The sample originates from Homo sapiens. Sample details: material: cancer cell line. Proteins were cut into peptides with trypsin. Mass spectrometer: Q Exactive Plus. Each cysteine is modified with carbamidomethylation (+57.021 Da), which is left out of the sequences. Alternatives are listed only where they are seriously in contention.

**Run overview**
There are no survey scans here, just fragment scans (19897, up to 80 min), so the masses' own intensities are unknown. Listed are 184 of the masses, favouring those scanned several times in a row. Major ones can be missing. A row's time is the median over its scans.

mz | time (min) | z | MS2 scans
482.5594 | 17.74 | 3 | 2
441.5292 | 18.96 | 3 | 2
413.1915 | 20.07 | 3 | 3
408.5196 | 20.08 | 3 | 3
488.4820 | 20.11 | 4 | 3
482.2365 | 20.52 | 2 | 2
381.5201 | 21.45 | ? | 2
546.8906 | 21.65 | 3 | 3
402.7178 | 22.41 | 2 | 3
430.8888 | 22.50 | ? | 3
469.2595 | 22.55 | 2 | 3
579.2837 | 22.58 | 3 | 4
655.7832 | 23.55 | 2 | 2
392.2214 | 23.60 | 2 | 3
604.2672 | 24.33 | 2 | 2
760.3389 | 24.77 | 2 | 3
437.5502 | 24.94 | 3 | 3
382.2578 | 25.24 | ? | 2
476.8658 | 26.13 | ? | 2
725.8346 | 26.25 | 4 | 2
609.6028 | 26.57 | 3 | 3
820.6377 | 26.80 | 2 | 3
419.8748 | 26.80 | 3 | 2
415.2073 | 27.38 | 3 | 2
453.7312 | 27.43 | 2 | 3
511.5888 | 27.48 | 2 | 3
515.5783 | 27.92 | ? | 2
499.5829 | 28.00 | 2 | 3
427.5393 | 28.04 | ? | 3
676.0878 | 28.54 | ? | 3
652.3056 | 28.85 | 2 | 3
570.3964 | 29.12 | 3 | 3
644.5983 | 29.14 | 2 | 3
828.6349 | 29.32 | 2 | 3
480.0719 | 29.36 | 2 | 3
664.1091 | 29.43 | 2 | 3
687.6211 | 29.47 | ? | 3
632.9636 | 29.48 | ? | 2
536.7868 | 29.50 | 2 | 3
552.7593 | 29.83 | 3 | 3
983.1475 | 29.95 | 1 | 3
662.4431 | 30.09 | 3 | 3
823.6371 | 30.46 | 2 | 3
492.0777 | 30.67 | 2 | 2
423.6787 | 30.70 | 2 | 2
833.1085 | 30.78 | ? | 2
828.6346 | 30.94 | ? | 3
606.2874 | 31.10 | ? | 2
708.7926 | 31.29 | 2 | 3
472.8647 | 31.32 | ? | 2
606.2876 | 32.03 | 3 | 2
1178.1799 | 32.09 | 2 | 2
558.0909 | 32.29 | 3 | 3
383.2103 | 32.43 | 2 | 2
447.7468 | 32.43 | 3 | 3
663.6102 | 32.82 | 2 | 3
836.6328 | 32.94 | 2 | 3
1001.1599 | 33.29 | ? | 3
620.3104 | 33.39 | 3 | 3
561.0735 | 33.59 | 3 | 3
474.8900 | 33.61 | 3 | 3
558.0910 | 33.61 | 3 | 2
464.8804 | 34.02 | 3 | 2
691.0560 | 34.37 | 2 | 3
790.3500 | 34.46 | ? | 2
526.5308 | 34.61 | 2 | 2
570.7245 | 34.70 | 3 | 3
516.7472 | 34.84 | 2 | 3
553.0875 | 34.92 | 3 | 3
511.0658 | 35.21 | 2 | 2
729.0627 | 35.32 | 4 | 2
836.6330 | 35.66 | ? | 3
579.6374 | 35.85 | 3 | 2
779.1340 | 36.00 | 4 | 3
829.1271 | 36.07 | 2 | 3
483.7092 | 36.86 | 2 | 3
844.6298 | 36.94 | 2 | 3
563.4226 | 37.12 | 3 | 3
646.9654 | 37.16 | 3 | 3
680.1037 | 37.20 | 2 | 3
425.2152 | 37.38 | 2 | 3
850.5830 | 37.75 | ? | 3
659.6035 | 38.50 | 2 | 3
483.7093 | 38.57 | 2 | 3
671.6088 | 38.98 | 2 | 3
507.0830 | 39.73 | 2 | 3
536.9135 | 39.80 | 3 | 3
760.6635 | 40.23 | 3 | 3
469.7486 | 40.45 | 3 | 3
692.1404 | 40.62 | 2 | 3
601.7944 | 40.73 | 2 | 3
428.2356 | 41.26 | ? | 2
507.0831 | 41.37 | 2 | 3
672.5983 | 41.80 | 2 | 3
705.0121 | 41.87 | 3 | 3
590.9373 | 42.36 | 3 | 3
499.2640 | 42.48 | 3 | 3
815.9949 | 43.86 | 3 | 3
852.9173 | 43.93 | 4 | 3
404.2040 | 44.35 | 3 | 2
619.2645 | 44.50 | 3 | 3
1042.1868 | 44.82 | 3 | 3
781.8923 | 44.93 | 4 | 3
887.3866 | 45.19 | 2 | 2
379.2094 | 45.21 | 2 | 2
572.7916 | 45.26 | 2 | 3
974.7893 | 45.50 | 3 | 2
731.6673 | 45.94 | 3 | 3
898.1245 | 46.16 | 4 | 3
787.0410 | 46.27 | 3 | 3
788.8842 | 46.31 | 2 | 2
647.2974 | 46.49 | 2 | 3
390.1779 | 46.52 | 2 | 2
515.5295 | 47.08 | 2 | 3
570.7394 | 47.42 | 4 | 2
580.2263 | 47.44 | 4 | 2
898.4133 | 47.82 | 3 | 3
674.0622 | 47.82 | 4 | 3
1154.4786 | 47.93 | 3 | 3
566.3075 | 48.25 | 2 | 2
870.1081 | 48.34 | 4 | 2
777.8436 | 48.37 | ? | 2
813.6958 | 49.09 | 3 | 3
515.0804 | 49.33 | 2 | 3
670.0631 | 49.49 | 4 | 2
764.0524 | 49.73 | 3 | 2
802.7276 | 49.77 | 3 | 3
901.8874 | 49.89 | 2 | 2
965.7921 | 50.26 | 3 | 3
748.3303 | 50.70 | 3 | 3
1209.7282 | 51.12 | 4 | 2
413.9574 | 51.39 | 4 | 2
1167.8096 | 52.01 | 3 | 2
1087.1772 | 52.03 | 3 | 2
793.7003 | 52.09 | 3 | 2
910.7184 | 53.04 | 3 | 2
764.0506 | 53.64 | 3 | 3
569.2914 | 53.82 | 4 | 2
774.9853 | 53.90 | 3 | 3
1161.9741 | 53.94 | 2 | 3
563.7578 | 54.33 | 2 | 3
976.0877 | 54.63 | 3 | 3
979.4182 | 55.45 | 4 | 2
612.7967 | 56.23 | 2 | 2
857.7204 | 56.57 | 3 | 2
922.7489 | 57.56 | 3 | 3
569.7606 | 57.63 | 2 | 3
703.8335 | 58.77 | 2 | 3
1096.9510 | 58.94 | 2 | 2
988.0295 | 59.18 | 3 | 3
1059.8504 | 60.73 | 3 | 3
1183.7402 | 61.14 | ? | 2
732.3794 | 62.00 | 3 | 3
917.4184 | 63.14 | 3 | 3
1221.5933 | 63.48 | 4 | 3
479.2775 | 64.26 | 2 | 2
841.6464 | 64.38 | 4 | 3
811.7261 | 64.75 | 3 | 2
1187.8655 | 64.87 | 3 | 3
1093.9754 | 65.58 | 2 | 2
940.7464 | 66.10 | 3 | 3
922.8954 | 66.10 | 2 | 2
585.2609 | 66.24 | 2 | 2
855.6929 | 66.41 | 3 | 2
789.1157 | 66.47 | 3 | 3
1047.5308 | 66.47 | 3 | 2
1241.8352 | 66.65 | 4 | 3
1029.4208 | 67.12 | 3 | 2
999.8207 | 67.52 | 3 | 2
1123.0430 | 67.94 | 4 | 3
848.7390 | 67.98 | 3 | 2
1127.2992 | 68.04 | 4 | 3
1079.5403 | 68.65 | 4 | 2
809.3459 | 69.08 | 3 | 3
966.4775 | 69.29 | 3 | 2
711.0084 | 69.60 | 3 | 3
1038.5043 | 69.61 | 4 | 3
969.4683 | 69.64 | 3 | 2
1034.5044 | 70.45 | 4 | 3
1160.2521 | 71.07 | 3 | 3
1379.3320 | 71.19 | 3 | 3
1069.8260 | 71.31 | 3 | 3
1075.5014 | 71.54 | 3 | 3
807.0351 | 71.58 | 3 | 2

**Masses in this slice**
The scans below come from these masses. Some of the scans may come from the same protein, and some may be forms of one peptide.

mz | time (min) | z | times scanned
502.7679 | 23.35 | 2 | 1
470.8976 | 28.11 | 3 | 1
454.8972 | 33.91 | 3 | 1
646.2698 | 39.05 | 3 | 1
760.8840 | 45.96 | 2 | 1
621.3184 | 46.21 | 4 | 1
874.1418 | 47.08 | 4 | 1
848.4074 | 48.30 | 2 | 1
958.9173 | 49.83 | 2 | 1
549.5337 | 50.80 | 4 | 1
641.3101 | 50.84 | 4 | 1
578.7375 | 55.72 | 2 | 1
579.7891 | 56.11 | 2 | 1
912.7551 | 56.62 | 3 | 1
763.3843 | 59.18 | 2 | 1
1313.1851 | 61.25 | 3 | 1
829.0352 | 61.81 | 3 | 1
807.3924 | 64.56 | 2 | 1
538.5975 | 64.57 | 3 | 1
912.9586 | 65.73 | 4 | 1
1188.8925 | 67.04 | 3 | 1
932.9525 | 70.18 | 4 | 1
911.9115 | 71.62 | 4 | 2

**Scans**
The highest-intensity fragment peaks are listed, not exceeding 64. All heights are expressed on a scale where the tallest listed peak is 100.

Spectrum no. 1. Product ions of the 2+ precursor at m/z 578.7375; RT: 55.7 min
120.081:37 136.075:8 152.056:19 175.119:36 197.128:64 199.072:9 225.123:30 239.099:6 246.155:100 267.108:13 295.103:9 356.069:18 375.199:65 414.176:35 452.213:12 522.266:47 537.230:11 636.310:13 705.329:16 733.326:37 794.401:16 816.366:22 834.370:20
Candidates, best first:
1. [Gln->pyro-Glu]-QLES[Phospho]GGFEAR | 99%
Annotated peaks:
  175.119 y1 +R
  246.155 y2 +A
  375.199 y3 +E
  522.266 y4 +F
  636.310 y6 +GG
  225.123 b2 +[Gln->pyro-Glu]-QL
  705.329 y7-H3PO4
  834.370 y8-H3PO4
  537.230 b6-H3PO4
  197.128 a2
  120.081 imm F

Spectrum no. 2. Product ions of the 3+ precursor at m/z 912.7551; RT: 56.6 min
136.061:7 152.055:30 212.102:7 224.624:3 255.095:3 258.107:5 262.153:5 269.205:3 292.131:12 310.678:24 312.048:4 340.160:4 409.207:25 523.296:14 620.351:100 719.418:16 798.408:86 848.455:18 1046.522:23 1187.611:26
Candidates, best first:
1. EQFDTLT[Phospho]PEPPVDPNQEVPPGPPR | 75%
2. EQFDT[Phospho]LTPEPPVDPNQEVPPGPPR | 15%
Too few site-determining ions to place the modification firmly.
Annotated peaks (first sequence):
  523.296 y5
  262.153 y5^2
  620.351 y6 +P
  310.678 y6^2
  719.418 y7 +V
  848.455 y8 +E
  1187.611 y11 +PNQ
  798.408 y15^2
  258.107 b2 +EQ
  212.102 PN internal
  340.160 PNQ internal
  409.207 PPVD internal

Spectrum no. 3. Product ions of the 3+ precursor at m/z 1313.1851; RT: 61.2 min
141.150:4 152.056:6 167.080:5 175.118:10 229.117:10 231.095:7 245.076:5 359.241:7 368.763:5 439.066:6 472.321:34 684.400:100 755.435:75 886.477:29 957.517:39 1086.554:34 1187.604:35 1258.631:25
Candidates, best first:
1. IDEPST[Phospho]PYHSM[Oxidation]MGDDEDACSDTEATEAMAPDILAR | 30%
2. IDEPS[Phospho]TPYHSM[Oxidation]MGDDEDACSDTEATEAMAPDILAR | 15%
3. IDEPS[Phospho]TPYHSMM[Oxidation]GDDEDACSDTEATEAMAPDILAR | 15%
4. IDEPSTPYHSM[Oxidation]MGDDEDACS[Phospho]DTEATEAMAPDILAR | 10%
Too few site-determining ions to place the modification firmly.
Annotated peaks (first sequence):
  175.118 y1 +R
  359.241 y3 +LA
  472.321 y4 +I
  684.400 y6 +PD
  755.435 y7 +A
  886.477 y8 +M
  957.517 y9 +A
  1086.554 y10 +E
  1187.604 y11 +T
  1258.631 y12 +A
  229.117 b2 +ID
  231.095 TE internal
  245.076 DE internal

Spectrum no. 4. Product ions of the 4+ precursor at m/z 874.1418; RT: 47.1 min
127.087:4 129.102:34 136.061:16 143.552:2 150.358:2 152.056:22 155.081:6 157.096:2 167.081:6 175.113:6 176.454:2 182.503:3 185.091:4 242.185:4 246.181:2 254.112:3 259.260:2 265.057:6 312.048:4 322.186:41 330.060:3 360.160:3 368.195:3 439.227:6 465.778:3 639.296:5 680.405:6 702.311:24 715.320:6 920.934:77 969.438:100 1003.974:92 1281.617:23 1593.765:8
Candidates, best first:
1. LKPGGVGAPSSSS[Phospho]PSPS[Phospho]PSARPGPPPSEEAMDFR | 20%
2. LKPGGVGAPSSSSPS[Phospho]PS[Phospho]PSARPGPPPSEEAMDFR | 20%
3. LKPGGVGAPS[Phospho]SSSPSPS[Phospho]PSARPGPPPSEEAMDFR | 5%
4. LKPGGVGAPSS[Phospho]SSPSPS[Phospho]PSARPGPPPSEEAMDFR | 5%
Too few site-determining ions to place the modification firmly.
Annotated peaks (first sequence):
  322.186 y2 +FR
  639.296 y5 +AMD
  715.320 y13^2
  920.934 y17^2
  702.311 y19^3 +PS[Phospho]
  242.185 b2 +LK
  680.405 b8
  1003.974 y19-H3PO4^2
  127.087 PG-CO internal
  129.102 GV-CO internal
  155.081 PG internal
  157.096 GV internal
  167.081 PS-H2O internal
  185.091 PS internal
  265.057 S[Phospho]P internal
  439.227 PGGVGA internal

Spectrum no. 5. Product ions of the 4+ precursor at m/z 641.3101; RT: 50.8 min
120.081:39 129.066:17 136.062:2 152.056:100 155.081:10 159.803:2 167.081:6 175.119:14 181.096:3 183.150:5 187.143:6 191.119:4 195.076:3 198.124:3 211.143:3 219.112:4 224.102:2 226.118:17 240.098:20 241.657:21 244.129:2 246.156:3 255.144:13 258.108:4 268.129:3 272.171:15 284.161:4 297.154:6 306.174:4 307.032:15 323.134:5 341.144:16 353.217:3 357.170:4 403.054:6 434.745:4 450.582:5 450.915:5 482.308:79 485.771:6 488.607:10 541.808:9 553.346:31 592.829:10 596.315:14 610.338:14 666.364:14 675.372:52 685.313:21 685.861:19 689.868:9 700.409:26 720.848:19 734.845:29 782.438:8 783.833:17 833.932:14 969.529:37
Candidates, best first:
1. MRS[Phospho]PQPARPGS[Phospho]AAVPGAAFAPIPR | 90%
Annotated peaks:
  175.119 y1 +R
  272.171 y2 +P
  482.308 y4 +PI
  241.657 y4^2
  553.346 y5 +A
  700.409 y6 +F
  783.833 b14^2
  255.144 y2-NH3
  357.170 b3-H3PO4
  685.313 b13-H3PO4^2
  734.845 b14-H3PO4^2
  226.118 PGA internal
  297.154 QPA internal
  120.081 imm F

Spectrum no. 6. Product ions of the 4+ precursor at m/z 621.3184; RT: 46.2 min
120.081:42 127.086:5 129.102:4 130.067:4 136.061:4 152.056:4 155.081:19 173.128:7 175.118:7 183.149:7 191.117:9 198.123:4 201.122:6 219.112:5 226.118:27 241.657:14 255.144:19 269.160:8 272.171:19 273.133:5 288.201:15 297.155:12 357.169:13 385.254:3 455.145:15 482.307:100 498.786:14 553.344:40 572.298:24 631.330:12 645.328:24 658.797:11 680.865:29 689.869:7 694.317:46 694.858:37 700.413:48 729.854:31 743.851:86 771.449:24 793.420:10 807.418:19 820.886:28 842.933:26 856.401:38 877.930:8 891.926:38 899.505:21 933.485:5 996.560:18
Relative to scan 5, this peptide measures about 79.97 Da lighter. The peaks in common include scan 5's y1, y2, y4, y4^2, y5 and y6. Shifted by that mass, divided by the ion's charge: that scan's b14^2 to 743.851.
Candidates, best first:
1. MRS[Phospho]PQPARPGSAAVPGAAFAPIPR | 98%
Annotated peaks:
  175.118 y1 +R
  272.171 y2 +P
  385.254 y3 +I
  482.307 y4 +P
  241.657 y4^2
  553.344 y5 +A
  700.413 y6 +F
  771.449 y7 +A
  899.505 y9 +GA
  996.560 y10 +P
  498.786 y10^2
  455.145 b3 +MRS[Phospho]
  658.797 b12^2
  694.317 b13^2 +A
  743.851 b14^2 +V
  820.886 b16^2 +PG
  856.401 b17^2 +A
  891.926 b18^2 +A
  255.144 y2-NH3
  357.169 b3-H3PO4
  645.328 b13-H3PO4^2
  694.858 b14-H3PO4^2
  807.418 b17-H3PO4^2
  842.933 b18-H3PO4^2
  127.086 PG-CO internal
  155.081 PG internal
  191.117 AF-CO internal
  198.123 PQ-CO internal
  219.112 AF internal
  226.118 PQ internal
  297.155 QPA internal
  120.081 imm F

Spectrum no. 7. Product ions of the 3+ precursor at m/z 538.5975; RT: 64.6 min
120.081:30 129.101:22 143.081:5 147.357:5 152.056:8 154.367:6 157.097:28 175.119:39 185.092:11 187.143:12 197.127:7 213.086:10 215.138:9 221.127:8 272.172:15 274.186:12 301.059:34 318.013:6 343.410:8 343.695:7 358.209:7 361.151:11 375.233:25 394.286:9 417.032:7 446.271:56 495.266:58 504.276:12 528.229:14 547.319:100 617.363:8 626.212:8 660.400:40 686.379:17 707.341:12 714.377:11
Candidates, best first:
1. ITES[Phospho]DLSQLTASIR | 65%
2. ITESDLS[Phospho]QLTASIR | 25%
3. IT[Phospho]ESDLSQLTASIR | 10%
Too few site-determining ions to place the modification firmly.
Annotated peaks (first sequence):
  175.119 y1 +R
  375.233 y3 +SI
  446.271 y4 +A
  547.319 y5 +T
  660.400 y6 +L
  215.138 b2 +IT
  626.212 b5 +ES[Phospho]D
  358.209 y3-NH3
  197.127 b2-H2O
  528.229 b5-H3PO4
  187.143 a2

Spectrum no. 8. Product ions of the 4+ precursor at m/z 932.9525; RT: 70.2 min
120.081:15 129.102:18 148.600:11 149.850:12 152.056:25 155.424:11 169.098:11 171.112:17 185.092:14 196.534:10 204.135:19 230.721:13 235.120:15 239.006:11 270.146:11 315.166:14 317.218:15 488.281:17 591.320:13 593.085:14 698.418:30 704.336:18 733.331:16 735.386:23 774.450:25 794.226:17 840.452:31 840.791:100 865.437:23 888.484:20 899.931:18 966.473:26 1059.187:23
Candidates, best first: unidentified

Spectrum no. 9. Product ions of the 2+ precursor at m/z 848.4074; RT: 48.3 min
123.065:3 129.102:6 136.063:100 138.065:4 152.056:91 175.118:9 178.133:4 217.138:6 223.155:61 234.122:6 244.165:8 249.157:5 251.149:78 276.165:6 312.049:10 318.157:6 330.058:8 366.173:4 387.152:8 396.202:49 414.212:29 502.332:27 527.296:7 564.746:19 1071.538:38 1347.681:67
Candidates, best first:
1. HLYISS[Phospho]SNPDLITR | 35%
2. HLYISSS[Phospho]NPDLITR | 35%
3. HLYIS[Phospho]SSNPDLITR | 20%
Too few site-determining ions to place the modification firmly.
Annotated peaks (first sequence):
  175.118 y1 +R
  276.165 y2 +T
  502.332 y4 +LI
  251.149 b2 +HL
  414.212 b3 +Y
  527.296 b4 +I
  1071.538 y10-H3PO4
  1347.681 y12-H3PO4
  396.202 b3-H2O
  223.155 a2

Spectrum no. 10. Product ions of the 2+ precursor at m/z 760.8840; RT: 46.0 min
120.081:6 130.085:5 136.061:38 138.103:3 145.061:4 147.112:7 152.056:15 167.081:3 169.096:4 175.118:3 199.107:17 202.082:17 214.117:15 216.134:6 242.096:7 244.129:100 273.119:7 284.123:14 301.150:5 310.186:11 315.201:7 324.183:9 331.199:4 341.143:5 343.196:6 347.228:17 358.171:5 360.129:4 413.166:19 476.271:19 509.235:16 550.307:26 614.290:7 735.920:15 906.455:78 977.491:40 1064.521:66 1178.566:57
Candidates, best first:
1. RSRSGEGEVSGLMR | 25%
2. AATVY[Phospho]KTKGFAQR | 10%
The evidence is split between these peptides.
Annotated peaks (first sequence):
  175.118 y1 +R
  476.271 y4 +GLM
  977.491 y9
  509.235 y10-NH3^2

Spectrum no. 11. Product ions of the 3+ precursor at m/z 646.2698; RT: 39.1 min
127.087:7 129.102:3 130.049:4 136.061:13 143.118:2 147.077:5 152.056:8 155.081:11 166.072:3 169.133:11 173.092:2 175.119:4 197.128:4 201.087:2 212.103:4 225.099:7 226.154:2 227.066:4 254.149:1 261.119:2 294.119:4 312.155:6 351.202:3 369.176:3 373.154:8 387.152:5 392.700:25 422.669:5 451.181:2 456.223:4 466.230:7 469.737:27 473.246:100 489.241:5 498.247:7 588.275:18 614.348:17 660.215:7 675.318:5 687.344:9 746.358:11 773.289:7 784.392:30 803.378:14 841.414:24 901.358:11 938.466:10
Candidates, best first:
1. SHS[Phospho]QAS[Phospho]LAGPGPVDPSNR | 90%
2. S[Phospho]HSQAS[Phospho]LAGPGPVDPSNR | 10%
Too few site-determining ions to place the modification firmly.
Annotated peaks (first sequence):
  175.119 y1 +R
  473.246 y4 +PSN
  588.275 y5 +D
  687.344 y6 +V
  784.392 y7 +P
  392.700 y7^2
  841.414 y8 +G
  938.466 y9 +P
  469.737 y9^2
  498.247 y10^2 +G
  225.099 b2 +SH
  456.223 y4-NH3
  489.241 y10-H2O^2
  294.119 b3-H3PO4
  660.215 b6-H3PO4
  773.289 b7-H3PO4
  387.152 b7-H3PO4^2
  422.669 b8-H3PO4^2
  901.358 b9-H3PO4
  451.181 b9-H3PO4^2
  127.087 GP-CO internal
  155.081 GP internal
  169.133 PV-CO internal
  197.128 PV internal
  212.103 GPG internal
  254.149 GPV internal
  312.155 PVD internal
  351.202 PGPV internal
  369.176 GPVD internal
  466.230 PGPVD internal

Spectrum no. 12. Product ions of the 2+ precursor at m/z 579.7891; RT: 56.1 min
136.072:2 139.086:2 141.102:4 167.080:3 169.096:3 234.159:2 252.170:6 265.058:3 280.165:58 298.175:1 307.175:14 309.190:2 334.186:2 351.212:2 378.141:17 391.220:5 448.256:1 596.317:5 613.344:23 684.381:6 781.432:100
Candidates, best first:
1. S[Phospho]PLPAPPRPF | 85%
Annotated peaks:
  613.344 y5
  307.175 y5^2
  684.381 y6 +A
  781.432 y7 +P
  391.220 y7^2
  265.058 b2 +S[Phospho]P
  378.141 b3 +L
  596.317 y5-NH3
  167.080 b2-H3PO4
  280.165 b3-H3PO4
  448.256 b5-H3PO4
  141.102 PA-CO internal
  169.096 PA internal
  351.212 PPR internal

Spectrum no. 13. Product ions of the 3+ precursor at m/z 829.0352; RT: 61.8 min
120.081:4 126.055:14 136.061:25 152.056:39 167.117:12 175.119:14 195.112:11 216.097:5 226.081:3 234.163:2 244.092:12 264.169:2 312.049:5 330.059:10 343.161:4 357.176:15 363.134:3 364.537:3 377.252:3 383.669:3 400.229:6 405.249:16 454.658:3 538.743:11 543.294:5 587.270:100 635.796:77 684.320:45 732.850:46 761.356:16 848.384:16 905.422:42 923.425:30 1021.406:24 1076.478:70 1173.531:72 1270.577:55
Candidates, best first:
1. GSSMSS[Phospho]PPPLPPPPPMSPSWSER | 60%
2. GSSMS[Phospho]SPPPLPPPPPMSPSWSER | 20%
Too few site-determining ions to place the modification firmly.
Annotated peaks (first sequence):
  175.119 y1 +R
  761.356 y6
  848.384 y7 +S
  1076.478 y9 +PM
  538.743 y9^2
  1173.531 y10 +P
  587.270 y10^2
  1270.577 y11 +P
  635.796 y11^2
  684.320 y12^2 +P
  732.850 y13^2 +P
  363.134 b4
  1021.406 b10
  923.425 b10-H3PO4
  167.117 PP-CO internal
  195.112 PP internal
  405.249 PPPL internal

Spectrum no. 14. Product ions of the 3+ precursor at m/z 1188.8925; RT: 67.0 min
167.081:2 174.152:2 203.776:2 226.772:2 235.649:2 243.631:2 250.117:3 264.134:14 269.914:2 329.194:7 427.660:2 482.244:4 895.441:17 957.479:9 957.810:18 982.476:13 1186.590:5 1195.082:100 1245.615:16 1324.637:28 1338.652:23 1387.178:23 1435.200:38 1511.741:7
Candidates, best first:
1. ESLPTS[Phospho]PPWTPGASRPPSSLDGWVSPGPWEPGR | 55%
2. ES[Phospho]LPTSPPWTPGASRPPSSLDGWVSPGPWEPGR | 20%
3. ESLPT[Phospho]SPPWTPGASRPPSSLDGWVSPGPWEPGR | 15%
Too few site-determining ions to place the modification firmly.
Annotated peaks (first sequence):
  329.194 y3 +PGR
  895.441 y8
  982.476 y9 +S
  1324.637 y12 +GWV
  1195.082 y23^2
  1245.615 y24^2 +T
  1338.652 y25^2 +W
  1387.178 y26^2 +P
  482.244 PPWT internal

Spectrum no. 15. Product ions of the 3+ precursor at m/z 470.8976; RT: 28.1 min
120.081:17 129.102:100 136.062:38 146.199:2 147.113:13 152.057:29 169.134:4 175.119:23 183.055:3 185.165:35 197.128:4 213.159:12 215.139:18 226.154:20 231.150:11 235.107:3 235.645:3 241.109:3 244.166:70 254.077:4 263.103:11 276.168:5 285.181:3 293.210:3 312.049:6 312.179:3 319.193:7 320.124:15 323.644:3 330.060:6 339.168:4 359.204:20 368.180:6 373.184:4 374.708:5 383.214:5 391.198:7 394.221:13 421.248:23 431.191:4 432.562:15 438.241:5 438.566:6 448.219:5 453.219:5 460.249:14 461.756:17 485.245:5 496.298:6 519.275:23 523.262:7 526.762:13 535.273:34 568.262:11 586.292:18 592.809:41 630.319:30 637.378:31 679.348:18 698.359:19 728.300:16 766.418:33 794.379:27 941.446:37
Candidates, best first:
1. KFDGVEGPRT[Phospho]PK | 99%
Annotated peaks:
  147.113 y1 +K
  244.166 y2 +P
  368.180 y6^2
  568.262 y10^2
  276.168 b2 +KF
  391.198 b3 +D
  448.219 b4 +G
  129.102 y1-H2O
  226.154 y2-H2O
  637.378 y6-H3PO4
  319.193 y6-H3PO4^2
  766.418 y7-H3PO4
  461.756 y9-H3PO4^2
  519.275 y10-H3PO4^2
  592.809 y11-H3PO4^2
  373.184 b3-H2O
  431.191 b4-NH3
  485.245 b9-NH3^2
  535.273 b10-H3PO4^2
  438.241 precursor-H3PO4^3
  320.124 FDG internal
  120.081 imm F

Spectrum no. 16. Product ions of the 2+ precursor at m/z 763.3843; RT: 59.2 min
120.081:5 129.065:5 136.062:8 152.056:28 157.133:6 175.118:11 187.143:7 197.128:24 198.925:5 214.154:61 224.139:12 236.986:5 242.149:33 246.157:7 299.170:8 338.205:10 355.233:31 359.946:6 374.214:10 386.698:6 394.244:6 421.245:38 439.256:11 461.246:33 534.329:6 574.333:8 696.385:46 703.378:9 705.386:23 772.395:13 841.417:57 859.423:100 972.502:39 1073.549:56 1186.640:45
Candidates, best first:
1. QLLTLSS[Phospho]ELSQAR | 95%
Annotated peaks:
  175.118 y1 +R
  246.157 y2 +A
  374.214 y3 +Q
  461.246 y4 +S
  574.333 y5 +L
  703.378 y6 +E
  242.149 b2 +QL
  355.233 b3 +L
  772.395 y7-H3PO4
  386.698 y7-H3PO4^2
  859.423 y8-H3PO4
  972.502 y9-H3PO4
  1073.549 y10-H3PO4
  1186.640 y11-H3PO4
  224.139 b2-H2O
  338.205 b3-NH3
  439.256 b4-NH3
  214.154 a2

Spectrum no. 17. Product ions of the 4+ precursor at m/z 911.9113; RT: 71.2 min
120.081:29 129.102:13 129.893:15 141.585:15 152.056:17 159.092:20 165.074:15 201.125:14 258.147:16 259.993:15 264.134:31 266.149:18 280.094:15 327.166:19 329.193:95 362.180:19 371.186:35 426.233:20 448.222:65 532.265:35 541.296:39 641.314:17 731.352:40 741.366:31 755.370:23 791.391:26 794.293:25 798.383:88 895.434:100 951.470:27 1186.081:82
Candidates, best first:
1. ESLPTS[Phospho]PPWTPGASRPPSSLDGWVS[Phospho]PGPWEPGR | 25%
2. ESLPTSPPWT[Phospho]PGASRPPSSLDGWVS[Phospho]PGPWEPGR | 10%
3. ES[Phospho]LPTSPPWTPGASRPPSSLDGWVS[Phospho]PGPWEPGR | 10%
4. ESLPT[Phospho]SPPWTPGASRPPSSLDGWVS[Phospho]PGPWEPGR | 5%
Too few site-determining ions to place the modification firmly.
Annotated peaks (first sequence):
  329.193 y3 +PGR
  741.366 y6 +PWE
  371.186 y6^2
  798.383 y7 +G
  895.434 y8 +P
  448.222 y8^2
  362.180 y6-H2O^2
  532.265 y10-H3PO4^2
  1186.081 y23-H3PO4^2
  791.391 b8-H3PO4
  327.166 TPGA internal
  159.092 imm W

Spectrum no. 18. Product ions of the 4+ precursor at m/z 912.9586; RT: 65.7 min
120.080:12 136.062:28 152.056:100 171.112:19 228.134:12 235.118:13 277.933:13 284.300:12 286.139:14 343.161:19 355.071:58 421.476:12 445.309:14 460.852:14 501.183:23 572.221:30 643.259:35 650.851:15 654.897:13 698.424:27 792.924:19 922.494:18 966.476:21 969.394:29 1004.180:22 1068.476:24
Candidates, best first:
1. IGDGLSPLPHLTESSSFLSTVTSVSRDS[Phospho]PIGNLGK | 20%
2. IGDGLS[Phospho]PLPHLTESSSFLSTVTSVSRDSPIGNLGK | 15%
Too few site-determining ions to place the modification firmly.
Annotated peaks (first sequence):
  698.424 y7
  171.112 b2 +IG
  286.139 b3 +D
  343.161 b4 +G
  120.080 imm F

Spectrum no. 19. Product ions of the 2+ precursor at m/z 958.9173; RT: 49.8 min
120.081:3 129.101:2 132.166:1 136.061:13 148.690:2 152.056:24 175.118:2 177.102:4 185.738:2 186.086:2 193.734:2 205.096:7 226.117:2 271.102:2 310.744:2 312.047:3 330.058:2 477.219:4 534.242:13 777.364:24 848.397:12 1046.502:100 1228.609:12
Candidates, best first:
1. GFGQSNS[Phospho]LPTAGSVGGGMGR | 80%
2. GFGQS[Phospho]NSLPTAGSVGGGMGR | 10%
Too few site-determining ions to place the modification firmly.
Annotated peaks (first sequence):
  175.118 y1 +R
  477.219 y5
  534.242 y6 +G
  777.364 y9 +GSV
  848.397 y10 +A
  1046.502 y12 +PT
  205.096 b2 +GF
  1228.609 y14-H3PO4
  177.102 a2
  186.086 GQ internal
  120.081 imm F

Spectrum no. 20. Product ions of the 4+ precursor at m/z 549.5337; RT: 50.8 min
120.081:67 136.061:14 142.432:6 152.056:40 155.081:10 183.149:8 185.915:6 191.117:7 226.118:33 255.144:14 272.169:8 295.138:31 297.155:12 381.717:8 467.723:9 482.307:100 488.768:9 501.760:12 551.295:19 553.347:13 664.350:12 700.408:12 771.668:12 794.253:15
Compared with scan 6, this peptide measures about 287.14 Da lighter. The peaks in common include that scan's y2, y4, y5 and y6.
Candidates, best first:
1. S[Phospho]PQPARPGSAAVPGAAFAPIPR | 85%
Annotated peaks:
  272.169 y2 +PR
  482.307 y4 +PI
  553.347 y5 +A
  700.408 y6 +F
  255.144 y2-NH3
  295.138 b3-H3PO4
  501.760 b11-H3PO4^2
  551.295 b12-H3PO4^2
  155.081 PG internal
  226.118 PQ internal
  297.155 QPA internal
  120.081 imm F

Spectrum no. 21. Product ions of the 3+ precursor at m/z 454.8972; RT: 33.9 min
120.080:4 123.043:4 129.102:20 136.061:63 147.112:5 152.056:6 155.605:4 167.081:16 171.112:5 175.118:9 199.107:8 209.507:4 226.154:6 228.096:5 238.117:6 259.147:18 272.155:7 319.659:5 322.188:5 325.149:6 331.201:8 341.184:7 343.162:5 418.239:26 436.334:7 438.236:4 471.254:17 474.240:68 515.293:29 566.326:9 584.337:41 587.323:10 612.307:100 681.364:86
Candidates, best first:
1. KPTGSLPS[Phospho]PSGVR | 99%
Annotated peaks:
  175.118 y1 +R
  418.239 y4 +SGV
  515.293 y5 +P
  226.154 b2 +KP
  471.254 b5 +TGS
  584.337 b6 +L
  681.364 y7-H3PO4
  341.184 y7-H3PO4^2
  566.326 b6-H2O
  343.162 PTGS internal

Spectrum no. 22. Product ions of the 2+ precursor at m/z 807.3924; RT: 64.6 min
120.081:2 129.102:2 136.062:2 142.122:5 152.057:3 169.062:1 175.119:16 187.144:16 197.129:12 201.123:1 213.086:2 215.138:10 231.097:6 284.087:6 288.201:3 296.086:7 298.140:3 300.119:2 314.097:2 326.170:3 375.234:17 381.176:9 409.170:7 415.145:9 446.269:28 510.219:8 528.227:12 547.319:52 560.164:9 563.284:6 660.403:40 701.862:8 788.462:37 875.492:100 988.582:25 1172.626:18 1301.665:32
Candidates, best first:
1. ITES[Phospho]DLSQLTASIR | 99%
Annotated peaks:
  175.119 y1 +R
  288.201 y2 +I
  375.234 y3 +S
  446.269 y4 +A
  547.319 y5 +T
  660.403 y6 +L
  788.462 y7 +Q
  875.492 y8 +S
  988.582 y9 +L
  215.138 b2 +IT
  1172.626 y11-H3PO4
  1301.665 y12-H3PO4
  701.862 y13-H3PO4^2
  197.129 b2-H2O
  326.170 b3-H2O
  528.227 b5-H3PO4
  187.144 a2
  201.123 LS internal
  213.086 TE-H2O internal
  231.097 TE internal

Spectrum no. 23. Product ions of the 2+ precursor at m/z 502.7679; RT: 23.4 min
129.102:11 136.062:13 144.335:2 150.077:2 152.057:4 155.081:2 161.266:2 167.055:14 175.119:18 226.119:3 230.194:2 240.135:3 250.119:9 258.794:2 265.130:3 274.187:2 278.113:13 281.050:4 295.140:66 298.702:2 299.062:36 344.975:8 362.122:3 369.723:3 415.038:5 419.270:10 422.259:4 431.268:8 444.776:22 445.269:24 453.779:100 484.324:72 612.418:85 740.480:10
Candidates, best first:
1. S[Phospho]PQKPIVR | 99%
Annotated peaks:
  175.119 y1 +R
  274.187 y2 +V
  484.324 y4 +PI
  612.418 y5 +K
  740.480 y6 +Q
  419.270 y7^2 +P
  295.140 b3-H3PO4
  453.779 precursor-H3PO4^2
  226.119 PQ internal

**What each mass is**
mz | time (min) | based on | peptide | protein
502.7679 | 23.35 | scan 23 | S[Phospho]PQKPIVR | BRAF
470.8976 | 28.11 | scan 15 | KFDGVEGPRT[Phospho]PK | LARP1
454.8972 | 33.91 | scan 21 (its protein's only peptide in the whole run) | KPTGSLPS[Phospho]PSGVR | EML1 (rests on one peptide)
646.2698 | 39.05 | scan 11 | SHS[Phospho]QAS[Phospho]LAGPGPVDPSNR (site uncertain) | CGN
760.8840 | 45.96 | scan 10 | RSRSGEGEVSGLMR (only a guess) | -
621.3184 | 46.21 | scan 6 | MRS[Phospho]PQPARPGSAAVPGAAFAPIPR | SYNPO
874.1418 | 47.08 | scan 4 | LKPGGVGAPSSSS[Phospho]PSPS[Phospho]PSARPGPPPSEEAMDFR (only a guess) | SYMPK, if the peptide is right
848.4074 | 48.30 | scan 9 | HLYISS[Phospho]SNPDLITR (site uncertain) | PTPN21
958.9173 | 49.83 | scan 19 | GFGQSNS[Phospho]LPTAGSVGGGMGR (site uncertain) | SAMD4A
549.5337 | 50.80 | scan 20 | S[Phospho]PQPARPGSAAVPGAAFAPIPR | SYNPO
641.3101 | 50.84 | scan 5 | MRS[Phospho]PQPARPGS[Phospho]AAVPGAAFAPIPR | SYNPO
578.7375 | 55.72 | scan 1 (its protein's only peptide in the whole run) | [Gln->pyro-Glu]-QLES[Phospho]GGFEAR | EXOC8 (rests on one peptide)
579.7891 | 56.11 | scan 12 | S[Phospho]PLPAPPRPF | SYNPO
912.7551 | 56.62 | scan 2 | EQFDTLT[Phospho]PEPPVDPNQEVPPGPPR (site uncertain) | LARP1
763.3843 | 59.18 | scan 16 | QLLTLSS[Phospho]ELSQAR | EZR
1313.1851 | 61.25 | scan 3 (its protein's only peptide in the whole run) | IDEPST[Phospho]PYHSM[Oxidation]MGDDEDACSDTEATEAMAPDILAR (only a guess) | PPP1R2, if the peptide is right (rests on one peptide)
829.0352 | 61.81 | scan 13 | GSSMSS[Phospho]PPPLPPPPPMSPSWSER (site uncertain) | SYNPO
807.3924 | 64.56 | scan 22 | ITES[Phospho]DLSQLTASIR | FLNC
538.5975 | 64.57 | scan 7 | ITES[Phospho]DLSQLTASIR (site uncertain) | FLNC
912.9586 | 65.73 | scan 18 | IGDGLSPLPHLTESSSFLSTVTSVSRDS[Phospho]PIGNLGK (only a guess) | MTCL1, if the peptide is right
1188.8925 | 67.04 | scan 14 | ESLPTS[Phospho]PPWTPGASRPPSSLDGWVSPGPWEPGR (site uncertain) | SYNPO
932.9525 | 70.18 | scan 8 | not assigned | -
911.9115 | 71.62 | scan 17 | ESLPTS[Phospho]PPWTPGASRPPSSLDGWVS[Phospho]PGPWEPGR (only a guess) | SYNPO, if the peptide is right

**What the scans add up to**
- Scans 2 and 15: 2 peptides of La-related protein 1 (LARP1, Q6PKG0). These scans cover residues 367-378 and 718-741 of its 1096 residues.
- Scans 5, 6, 12, 13, 14 and 20: 5 peptides of Isoform 2 of Synaptopodin (SYNPO, Q8N3V7-2). These scans cover residues 680-735, 802-825 and 840-849 of its 903 residues. Scan 17 may belong here too.